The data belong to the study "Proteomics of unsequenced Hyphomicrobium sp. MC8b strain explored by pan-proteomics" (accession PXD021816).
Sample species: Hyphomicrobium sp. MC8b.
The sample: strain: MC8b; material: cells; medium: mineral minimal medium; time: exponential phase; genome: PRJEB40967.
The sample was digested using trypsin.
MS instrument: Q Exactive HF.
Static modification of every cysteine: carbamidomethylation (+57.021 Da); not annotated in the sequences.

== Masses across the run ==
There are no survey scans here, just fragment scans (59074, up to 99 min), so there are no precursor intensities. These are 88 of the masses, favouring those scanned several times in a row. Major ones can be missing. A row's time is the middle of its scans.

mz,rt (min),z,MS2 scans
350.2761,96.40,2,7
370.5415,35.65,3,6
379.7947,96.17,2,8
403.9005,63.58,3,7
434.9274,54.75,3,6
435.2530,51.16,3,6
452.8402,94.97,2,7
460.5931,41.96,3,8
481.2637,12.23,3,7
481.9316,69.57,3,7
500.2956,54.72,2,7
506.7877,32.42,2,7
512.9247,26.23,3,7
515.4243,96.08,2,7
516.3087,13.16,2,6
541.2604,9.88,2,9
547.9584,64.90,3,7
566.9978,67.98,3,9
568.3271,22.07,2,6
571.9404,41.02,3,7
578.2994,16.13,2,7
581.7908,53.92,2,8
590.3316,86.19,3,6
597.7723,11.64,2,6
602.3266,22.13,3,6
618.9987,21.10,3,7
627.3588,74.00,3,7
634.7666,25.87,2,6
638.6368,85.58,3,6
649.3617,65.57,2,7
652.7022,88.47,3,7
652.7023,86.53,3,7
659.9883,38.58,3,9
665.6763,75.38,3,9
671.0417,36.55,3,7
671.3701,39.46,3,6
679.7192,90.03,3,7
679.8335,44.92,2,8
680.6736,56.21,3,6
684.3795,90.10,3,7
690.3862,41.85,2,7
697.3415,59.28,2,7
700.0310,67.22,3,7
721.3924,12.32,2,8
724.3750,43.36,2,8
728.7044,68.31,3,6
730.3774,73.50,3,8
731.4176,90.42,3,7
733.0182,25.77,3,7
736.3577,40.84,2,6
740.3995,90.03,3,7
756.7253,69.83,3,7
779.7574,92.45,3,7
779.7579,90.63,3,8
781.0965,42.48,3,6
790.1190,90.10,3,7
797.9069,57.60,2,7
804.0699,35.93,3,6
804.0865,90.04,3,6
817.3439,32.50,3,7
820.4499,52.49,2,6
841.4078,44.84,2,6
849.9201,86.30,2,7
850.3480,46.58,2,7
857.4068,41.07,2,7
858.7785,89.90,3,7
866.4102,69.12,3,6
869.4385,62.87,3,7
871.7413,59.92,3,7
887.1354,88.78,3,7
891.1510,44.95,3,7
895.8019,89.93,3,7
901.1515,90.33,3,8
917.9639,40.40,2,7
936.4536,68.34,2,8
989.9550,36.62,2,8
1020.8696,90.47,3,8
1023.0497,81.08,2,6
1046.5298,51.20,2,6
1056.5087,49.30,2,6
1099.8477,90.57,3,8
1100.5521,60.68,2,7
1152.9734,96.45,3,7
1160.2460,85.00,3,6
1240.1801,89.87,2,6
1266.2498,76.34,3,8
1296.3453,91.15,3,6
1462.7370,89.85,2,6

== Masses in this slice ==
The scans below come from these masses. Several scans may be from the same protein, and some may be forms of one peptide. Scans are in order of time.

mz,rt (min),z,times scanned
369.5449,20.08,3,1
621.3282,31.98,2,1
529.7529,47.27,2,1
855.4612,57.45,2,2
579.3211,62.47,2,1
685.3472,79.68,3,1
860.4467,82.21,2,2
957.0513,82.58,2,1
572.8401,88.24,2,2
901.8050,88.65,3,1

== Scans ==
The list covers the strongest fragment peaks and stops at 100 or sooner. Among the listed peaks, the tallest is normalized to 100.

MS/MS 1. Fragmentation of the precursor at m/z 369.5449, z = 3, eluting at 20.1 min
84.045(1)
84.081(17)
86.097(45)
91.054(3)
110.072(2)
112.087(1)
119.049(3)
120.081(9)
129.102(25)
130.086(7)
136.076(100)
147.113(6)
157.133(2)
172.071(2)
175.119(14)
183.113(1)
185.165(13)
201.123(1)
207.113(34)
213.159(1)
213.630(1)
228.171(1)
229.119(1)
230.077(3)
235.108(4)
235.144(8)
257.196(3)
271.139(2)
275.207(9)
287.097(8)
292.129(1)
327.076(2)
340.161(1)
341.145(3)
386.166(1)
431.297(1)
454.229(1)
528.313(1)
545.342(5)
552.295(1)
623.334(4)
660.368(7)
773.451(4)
Candidate peptides: {"IVFSDNVGKK": "95%"}
Protein: Uncharacterized protein (HYPDE_29503, N0BAP0, Hyphomicrobium denitrificans)
Labelled peaks: 84.081 is imm. K-NH3 | 86.097 is imm. L/I | 120.081 is imm. F | 129.102 is y1-H2O | 130.086 is y1-NH3 | 147.113 is y1 | 185.165 is a2 | 213.159 is b2 | 257.196 is y2-H2O | 271.139 is internal NVG | 275.207 is y2 | 386.166 is internal DNVG | 431.297 is y4 | 528.313 is y5-NH3 | 545.342 is y5 | 660.368 is y6

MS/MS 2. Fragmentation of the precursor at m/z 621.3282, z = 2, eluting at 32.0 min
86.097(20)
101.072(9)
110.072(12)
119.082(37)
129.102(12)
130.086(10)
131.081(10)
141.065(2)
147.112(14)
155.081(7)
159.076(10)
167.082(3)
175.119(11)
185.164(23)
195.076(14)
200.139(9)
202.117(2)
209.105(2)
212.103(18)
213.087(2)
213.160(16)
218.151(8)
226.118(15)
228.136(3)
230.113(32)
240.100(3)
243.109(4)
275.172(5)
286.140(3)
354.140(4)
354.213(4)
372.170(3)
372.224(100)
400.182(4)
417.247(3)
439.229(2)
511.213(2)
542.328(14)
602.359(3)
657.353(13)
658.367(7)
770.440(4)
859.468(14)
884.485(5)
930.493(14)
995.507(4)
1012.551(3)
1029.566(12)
Candidate peptides: {"TQQNIDGLPGAK": "99%"}
Protein: Pilus assembly protein CpaC (SAMN04488557_0452, A0A1I7MVF4, Hyphomicrobium facile)
Labelled peaks: 86.097 is imm. L/I | 101.072 is imm. Q | 129.102 is y1-H2O | 130.086 is y1-NH3 | 147.112 is y1 | 155.081 is internal PG | 200.139 is y2-H2O | 202.117 is a2 | 212.103 is b2-H2O | 213.087 is b2-NH3 | 218.151 is y2 | 226.118 is internal PGA | 228.136 is internal NI | 230.113 is b2 | 243.109 is internal QN | 275.172 is y3 | 286.140 is internal IDG | 354.213 is y4-H2O | 372.224 is y4 | 400.182 is internal NIDG | 542.328 is y6 | 657.353 is y7 | 770.440 is y8 | 884.485 is y9 | 995.507 is y10-NH3 | 1012.551 is y10

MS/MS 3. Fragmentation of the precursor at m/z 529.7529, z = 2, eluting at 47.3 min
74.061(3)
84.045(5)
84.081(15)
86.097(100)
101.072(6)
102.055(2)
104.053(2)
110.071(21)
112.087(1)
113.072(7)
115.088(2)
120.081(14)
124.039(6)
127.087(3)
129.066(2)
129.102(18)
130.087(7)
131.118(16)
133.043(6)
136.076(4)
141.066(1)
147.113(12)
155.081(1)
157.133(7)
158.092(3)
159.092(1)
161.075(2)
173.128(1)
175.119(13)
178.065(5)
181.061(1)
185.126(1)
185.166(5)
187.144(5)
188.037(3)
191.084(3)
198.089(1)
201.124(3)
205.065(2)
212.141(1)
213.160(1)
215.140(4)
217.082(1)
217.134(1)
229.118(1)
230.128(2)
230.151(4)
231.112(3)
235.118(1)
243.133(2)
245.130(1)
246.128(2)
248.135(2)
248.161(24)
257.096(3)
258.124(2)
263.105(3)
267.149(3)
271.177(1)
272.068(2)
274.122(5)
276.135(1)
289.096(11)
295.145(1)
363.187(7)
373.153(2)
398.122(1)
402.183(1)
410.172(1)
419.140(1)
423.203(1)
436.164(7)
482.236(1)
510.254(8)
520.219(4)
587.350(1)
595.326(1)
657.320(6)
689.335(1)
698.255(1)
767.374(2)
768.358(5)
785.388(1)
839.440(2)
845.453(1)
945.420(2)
Candidate peptides: {"ICQFFDTK": "99%"}
Protein: Zinc-or iron-chelating domain-containing protein (SAMN04488557_1130, A0A1I7N2U5, Hyphomicrobium facile)
Labelled peaks: 74.061 is imm. T | 84.045 is imm. Q-NH3 | 84.081 is imm. K-NH3 | 86.097 is imm. L/I | 101.072 is imm. Q | 120.081 is imm. F | 129.102 is y1-H2O | 130.087 is y1-NH3 | 133.043 is imm. C(cam) | 147.113 is y1 | 217.082 is internal DT | 230.151 is y2-H2O | 246.128 is a2 | 248.161 is y2 | 263.105 is internal FD | 267.149 is internal FF-CO | 274.122 is b2 | 276.135 is internal QF | 289.096 is internal CQ | 295.145 is internal FF | 363.187 is y3 | 402.183 is b3 | 410.172 is internal FFD | 423.203 is internal QFF | 436.164 is internal CQF | 510.254 is y4 | 657.320 is y5 | 767.374 is y6-H2O | 768.358 is y6-NH3 | 785.388 is y6 | 945.420 is y7

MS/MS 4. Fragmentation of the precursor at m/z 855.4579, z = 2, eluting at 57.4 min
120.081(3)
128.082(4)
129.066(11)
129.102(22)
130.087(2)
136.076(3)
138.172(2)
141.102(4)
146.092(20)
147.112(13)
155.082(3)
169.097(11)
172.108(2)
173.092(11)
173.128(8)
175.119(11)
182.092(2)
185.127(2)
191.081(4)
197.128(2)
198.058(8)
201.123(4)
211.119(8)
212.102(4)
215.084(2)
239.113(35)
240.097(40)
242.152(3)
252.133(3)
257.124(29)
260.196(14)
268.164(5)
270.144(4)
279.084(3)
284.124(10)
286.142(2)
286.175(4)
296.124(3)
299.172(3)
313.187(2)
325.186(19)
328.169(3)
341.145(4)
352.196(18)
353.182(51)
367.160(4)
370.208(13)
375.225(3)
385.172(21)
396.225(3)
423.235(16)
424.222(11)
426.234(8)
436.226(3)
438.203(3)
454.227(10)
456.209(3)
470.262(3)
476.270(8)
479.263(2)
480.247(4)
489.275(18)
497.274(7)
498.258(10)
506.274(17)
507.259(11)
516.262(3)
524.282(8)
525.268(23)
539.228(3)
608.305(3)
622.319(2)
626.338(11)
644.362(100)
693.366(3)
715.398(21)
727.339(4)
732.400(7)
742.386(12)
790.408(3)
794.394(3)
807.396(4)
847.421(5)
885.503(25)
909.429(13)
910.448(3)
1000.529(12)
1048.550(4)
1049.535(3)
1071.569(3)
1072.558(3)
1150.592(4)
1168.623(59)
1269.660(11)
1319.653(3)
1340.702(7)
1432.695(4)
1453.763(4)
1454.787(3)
Candidate peptides: {"QQLAAPTDGLAPATDLK": "99%"}
Protein: Pilus assembly protein CpaC (SAMN04488557_0452, A0A1I7MVF4, Hyphomicrobium facile)
Labelled peaks: 129.102 is y1-H2O | 130.087 is y1-NH3 | 141.102 is internal AP-CO | 147.112 is y1 | 155.082 is internal AT-H2O | 169.097 is internal AP | 173.092 is internal AT | 185.127 is internal LA | 239.113 is b2-H2O | 240.097 is b2-NH3 | 242.152 is internal QL | 252.133 is internal APT-H2O | 257.124 is b2 | 260.196 is y2 | 270.144 is internal APT | 286.142 is internal DGL | 313.187 is internal QLA | 352.196 is b3-H2O | 353.182 is b3-NH3 | 370.208 is b3 | 375.225 is y3 | 385.172 is internal APTD | 423.235 is b4-H2O | 424.222 is b4-NH3 | 476.270 is y4 | 498.258 is internal PATDL | 644.362 is y6 | 715.398 is y7 | 807.396 is b8-H2O | 885.503 is y9 | 1000.529 is y10 | 1269.660 is y13 | 1340.702 is y14 | 1432.695 is b15-H2O

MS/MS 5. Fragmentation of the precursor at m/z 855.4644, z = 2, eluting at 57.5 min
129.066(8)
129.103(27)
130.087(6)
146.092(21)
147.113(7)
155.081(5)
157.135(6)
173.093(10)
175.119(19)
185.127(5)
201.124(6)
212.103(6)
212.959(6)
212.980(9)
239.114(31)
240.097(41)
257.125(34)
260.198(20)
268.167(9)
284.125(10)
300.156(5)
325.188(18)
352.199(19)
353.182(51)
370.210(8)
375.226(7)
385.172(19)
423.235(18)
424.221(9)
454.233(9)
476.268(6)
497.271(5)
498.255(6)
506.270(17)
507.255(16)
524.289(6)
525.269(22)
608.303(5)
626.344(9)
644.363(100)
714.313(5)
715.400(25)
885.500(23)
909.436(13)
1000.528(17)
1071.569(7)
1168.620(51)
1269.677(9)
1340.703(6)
Same precursor as scan 4 and at about the same time. Recurring here: that scan's y3, y4, y6, y7, y9, y10, y13 and y14.
Candidate peptides: {"QQLAAPTDGLAPATDLK": "90%"}
Protein: Pilus assembly protein CpaC (SAMN04488557_0452, A0A1I7MVF4, Hyphomicrobium facile)
Labelled peaks: 129.103 is y1-H2O | 130.087 is y1-NH3 | 147.113 is y1 | 155.081 is internal AT-H2O | 157.135 is internal LA-CO | 173.093 is internal AT | 185.127 is internal LA | 239.114 is b2-H2O | 240.097 is b2-NH3 | 257.125 is b2 | 260.198 is y2 | 352.199 is b3-H2O | 353.182 is b3-NH3 | 370.210 is b3 | 375.226 is y3 | 385.172 is internal APTD | 423.235 is b4-H2O | 424.221 is b4-NH3 | 476.268 is y4 | 498.255 is internal PATDL | 626.344 is y6-H2O | 644.363 is y6 | 715.400 is y7 | 885.500 is y9 | 1000.528 is y10 | 1269.677 is y13 | 1340.703 is y14

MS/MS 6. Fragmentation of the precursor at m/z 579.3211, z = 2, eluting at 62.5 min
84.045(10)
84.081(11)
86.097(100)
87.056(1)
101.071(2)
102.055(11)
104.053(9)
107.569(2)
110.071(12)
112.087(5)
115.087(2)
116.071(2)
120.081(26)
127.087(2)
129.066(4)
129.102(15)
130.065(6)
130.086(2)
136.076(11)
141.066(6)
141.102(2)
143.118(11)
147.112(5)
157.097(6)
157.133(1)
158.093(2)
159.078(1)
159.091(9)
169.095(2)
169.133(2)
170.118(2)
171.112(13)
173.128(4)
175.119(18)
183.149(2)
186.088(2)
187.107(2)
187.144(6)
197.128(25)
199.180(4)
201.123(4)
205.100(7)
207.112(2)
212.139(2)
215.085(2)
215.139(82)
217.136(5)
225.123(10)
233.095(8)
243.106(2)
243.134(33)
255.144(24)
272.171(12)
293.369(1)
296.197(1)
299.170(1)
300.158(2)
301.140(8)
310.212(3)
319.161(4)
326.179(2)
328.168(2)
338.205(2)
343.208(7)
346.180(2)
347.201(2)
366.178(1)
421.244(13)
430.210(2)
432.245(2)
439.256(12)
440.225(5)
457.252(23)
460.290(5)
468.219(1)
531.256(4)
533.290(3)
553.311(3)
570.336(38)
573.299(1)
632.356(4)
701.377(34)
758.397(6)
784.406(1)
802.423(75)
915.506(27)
Candidate peptides: {"ELITMLNAPR": "99%"}
Protein: Ubiquinone/menaquinone biosynthesis C-methyltransferase UbiE (ubiE, A0A1I7MTL0, Hyphomicrobium facile)
Labelled peaks: 84.045 is imm. E-H2O | 86.097 is imm. L/I | 87.056 is imm. N | 102.055 is a1 | 104.053 is imm. M | 112.087 is imm. R-NH3 | 141.102 is internal AP-CO | 158.093 is y1-NH3 | 169.095 is internal AP | 175.119 is y1 | 186.088 is internal NA | 205.100 is internal TM-CO | 215.085 is internal TM-H2O | 215.139 is a2 | 225.123 is b2-H2O | 233.095 is internal TM | 243.134 is b2 | 255.144 is y2-NH3 | 272.171 is y2 | 299.170 is internal LNA | 326.179 is y3-NH3 | 328.168 is internal ITM-H2O | 338.205 is b3-H2O | 343.208 is y3 | 346.180 is internal ITM | 430.210 is internal MLNA | 439.256 is b4-H2O | 440.225 is y4-NH3 | 457.252 is y4 | 553.311 is y5-NH3 | 570.336 is y5 | 784.406 is y7-H2O | 802.423 is y7 | 915.506 is y8

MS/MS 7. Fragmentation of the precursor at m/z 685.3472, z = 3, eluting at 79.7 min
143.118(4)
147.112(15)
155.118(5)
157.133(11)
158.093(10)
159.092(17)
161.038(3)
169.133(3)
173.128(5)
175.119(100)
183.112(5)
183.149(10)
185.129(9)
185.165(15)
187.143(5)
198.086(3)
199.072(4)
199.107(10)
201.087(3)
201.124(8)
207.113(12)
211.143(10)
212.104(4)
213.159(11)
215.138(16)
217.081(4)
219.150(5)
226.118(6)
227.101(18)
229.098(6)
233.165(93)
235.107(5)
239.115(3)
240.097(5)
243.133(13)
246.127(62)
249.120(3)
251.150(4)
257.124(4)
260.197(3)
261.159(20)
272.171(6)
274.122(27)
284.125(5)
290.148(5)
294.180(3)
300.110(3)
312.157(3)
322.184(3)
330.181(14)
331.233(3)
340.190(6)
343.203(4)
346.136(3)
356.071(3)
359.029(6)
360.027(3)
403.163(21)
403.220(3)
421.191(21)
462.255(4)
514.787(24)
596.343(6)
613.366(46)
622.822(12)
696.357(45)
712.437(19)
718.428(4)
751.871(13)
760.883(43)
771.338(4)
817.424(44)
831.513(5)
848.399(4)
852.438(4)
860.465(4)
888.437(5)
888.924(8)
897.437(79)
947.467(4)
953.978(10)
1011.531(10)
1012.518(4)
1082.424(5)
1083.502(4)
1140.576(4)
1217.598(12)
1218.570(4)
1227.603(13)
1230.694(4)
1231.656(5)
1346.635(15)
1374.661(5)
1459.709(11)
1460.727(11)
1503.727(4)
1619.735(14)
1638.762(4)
Candidate peptides: unassigned

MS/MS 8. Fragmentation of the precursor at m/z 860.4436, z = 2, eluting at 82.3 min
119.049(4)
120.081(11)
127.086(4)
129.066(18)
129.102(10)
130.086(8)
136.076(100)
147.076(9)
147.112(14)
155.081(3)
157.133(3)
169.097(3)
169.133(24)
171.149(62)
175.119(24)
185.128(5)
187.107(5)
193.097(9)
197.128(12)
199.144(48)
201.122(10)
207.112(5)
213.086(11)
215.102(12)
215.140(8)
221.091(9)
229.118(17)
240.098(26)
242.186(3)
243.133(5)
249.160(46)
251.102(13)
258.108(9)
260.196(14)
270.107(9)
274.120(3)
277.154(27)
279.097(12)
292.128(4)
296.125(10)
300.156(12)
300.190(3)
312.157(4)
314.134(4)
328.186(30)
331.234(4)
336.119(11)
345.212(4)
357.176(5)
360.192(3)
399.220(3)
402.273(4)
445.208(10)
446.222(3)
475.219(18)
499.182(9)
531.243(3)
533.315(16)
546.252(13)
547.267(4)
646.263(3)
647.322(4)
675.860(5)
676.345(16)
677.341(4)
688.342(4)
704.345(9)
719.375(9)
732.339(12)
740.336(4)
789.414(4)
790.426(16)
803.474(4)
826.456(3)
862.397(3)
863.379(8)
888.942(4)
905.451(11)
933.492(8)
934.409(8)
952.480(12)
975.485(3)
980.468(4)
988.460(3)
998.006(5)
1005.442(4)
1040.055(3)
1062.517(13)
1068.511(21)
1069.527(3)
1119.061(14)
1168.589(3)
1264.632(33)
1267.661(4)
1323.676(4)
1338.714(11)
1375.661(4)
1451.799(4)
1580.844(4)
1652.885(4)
Candidate peptides: unassigned

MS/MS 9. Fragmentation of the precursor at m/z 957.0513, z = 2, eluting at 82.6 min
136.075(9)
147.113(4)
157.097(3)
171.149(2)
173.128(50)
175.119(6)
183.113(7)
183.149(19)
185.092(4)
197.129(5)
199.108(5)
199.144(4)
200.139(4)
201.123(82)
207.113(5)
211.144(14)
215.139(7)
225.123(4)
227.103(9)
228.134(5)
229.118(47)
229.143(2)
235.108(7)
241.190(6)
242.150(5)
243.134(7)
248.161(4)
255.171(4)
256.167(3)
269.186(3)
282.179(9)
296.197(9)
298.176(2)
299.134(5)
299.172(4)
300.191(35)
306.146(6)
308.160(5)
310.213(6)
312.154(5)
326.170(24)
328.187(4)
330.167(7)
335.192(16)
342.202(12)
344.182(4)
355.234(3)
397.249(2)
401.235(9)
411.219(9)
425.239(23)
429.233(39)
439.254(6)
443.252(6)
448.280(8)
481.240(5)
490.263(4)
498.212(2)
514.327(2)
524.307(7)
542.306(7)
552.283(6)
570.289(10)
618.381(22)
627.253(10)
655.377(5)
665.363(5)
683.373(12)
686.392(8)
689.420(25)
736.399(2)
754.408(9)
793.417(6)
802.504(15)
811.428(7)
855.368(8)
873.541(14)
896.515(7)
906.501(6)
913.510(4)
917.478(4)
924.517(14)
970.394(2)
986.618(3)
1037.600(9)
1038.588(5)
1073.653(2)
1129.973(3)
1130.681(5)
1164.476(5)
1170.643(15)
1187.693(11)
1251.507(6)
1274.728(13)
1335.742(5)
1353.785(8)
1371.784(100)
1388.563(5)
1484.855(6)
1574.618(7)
Candidate peptides: {"TVVELPSGGSLALAGLISTK": "99%"}
Protein: Pilus assembly protein CpaC (SAMN04488557_0452, A0A1I7MVF4, Hyphomicrobium facile)
Labelled peaks: 147.113 is y1 | 157.097 is internal PS-CO | 171.149 is internal VV-CO | 173.128 is a2 | 183.113 is b2-H2O | 183.149 is internal LP-CO | 185.092 is internal PS | 199.144 is internal VV | 201.123 is b2 | 211.144 is internal LP | 215.139 is internal EL-CO | 225.123 is internal EL-H2O | 229.118 is internal VE | 242.150 is internal LAG | 243.134 is internal EL | 248.161 is y2 | 256.167 is internal ALA | 282.179 is b3-H2O | 298.176 is internal LPS | 299.134 is internal PSGG | 300.191 is b3 | 328.187 is internal VVE | 335.192 is y3 | 342.202 is internal VEL | 355.234 is internal LAGL | 411.219 is b4-H2O | 429.233 is b4 | 439.254 is internal VELP | 448.280 is y4 | 524.307 is b5-H2O | 618.381 is y6 | 686.392 is y15++ | 689.420 is y7 | 802.504 is y8 | 873.541 is y9 | 986.618 is y10 | 1073.653 is y11 | 1130.681 is y12 | 1187.693 is y13 | 1274.728 is y14 | 1353.785 is y15-H2O | 1371.784 is y15 | 1484.855 is y16

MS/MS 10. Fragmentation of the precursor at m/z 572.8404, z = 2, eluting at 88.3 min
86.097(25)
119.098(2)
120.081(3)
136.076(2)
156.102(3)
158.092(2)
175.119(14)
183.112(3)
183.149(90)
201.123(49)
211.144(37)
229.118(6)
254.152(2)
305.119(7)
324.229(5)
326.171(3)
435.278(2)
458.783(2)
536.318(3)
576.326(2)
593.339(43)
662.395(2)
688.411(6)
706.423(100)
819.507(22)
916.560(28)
Candidate peptides: {"DIPILGTLFR": "99%"}
Protein: Pilus assembly protein CpaC (SAMN04488557_0452, A0A1I7MVF4, Hyphomicrobium facile)
Labelled peaks: 86.097 is imm. L/I | 120.081 is imm. F | 158.092 is y1-NH3 | 175.119 is y1 | 183.149 is internal IP-CO | 201.123 is a2 | 211.144 is internal IP | 229.118 is b2 | 324.229 is internal IPI | 326.171 is b3 | 458.783 is y8++ | 536.318 is y4 | 593.339 is y5 | 688.411 is y6-H2O | 706.423 is y6 | 819.507 is y7 | 916.560 is y8

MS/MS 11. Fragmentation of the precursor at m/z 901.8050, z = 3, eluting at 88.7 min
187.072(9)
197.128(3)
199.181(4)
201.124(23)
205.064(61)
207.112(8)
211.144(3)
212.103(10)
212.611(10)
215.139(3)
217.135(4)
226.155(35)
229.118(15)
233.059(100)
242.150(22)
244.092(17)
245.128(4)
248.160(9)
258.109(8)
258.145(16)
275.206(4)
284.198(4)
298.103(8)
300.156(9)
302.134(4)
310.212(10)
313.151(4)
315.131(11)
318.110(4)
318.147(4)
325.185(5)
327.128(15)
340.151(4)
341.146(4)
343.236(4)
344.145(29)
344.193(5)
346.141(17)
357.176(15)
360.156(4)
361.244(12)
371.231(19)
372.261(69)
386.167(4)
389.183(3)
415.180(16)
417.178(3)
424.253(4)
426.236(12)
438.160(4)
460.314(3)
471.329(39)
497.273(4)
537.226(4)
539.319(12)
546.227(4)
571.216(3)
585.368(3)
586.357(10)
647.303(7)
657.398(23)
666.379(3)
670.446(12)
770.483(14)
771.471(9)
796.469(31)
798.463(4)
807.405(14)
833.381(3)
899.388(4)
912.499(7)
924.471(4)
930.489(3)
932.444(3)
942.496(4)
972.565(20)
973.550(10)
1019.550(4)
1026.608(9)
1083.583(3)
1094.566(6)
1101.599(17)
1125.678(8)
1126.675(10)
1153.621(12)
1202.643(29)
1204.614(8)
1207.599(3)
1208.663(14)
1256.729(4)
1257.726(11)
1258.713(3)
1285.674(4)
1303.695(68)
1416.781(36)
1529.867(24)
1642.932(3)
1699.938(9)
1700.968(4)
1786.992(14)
Candidate peptides: not identified
A peptide near this m/z would explain some peaks: DLDAMMVEINPLVITK/2 at m/z 901.48, with 229.118 is b2 | 248.160 is y2 | 344.145 is b3 | 361.244 is y3 | 415.180 is b4 | 460.314 is y4 | 546.227 is b5 | 670.446 is y6 | 1256.729 is y11

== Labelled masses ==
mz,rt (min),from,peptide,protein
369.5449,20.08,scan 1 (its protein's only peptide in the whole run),IVFSDNVGKK,Uncharacterized protein (N0BAP0) (rests on one peptide)
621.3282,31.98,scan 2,TQQNIDGLPGAK,Pilus assembly protein CpaC (A0A1I7MVF4)
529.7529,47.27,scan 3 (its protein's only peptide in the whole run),ICQFFDTK,Zinc-or iron-chelating domain-containing protein (A0A1I7N2U5) (rests on one peptide)
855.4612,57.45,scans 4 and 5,QQLAAPTDGLAPATDLK,Pilus assembly protein CpaC (A0A1I7MVF4)
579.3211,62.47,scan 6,ELITMLNAPR,ubiE
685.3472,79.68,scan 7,unknown,-
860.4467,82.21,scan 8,unknown,-
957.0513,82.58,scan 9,TVVELPSGGSLALAGLISTK,Pilus assembly protein CpaC (A0A1I7MVF4)
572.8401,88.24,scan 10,DIPILGTLFR,Pilus assembly protein CpaC (A0A1I7MVF4)
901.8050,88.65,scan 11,unknown,-

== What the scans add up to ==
- Scans 2, 4, 5, 9 and 10: 4 peptides of Pilus assembly protein CpaC (SAMN04488557_0452, A0A1I7MVF4, Hyphomicrobium facile). These scans cover residues 425-466 and 492-508 of its 539 residues.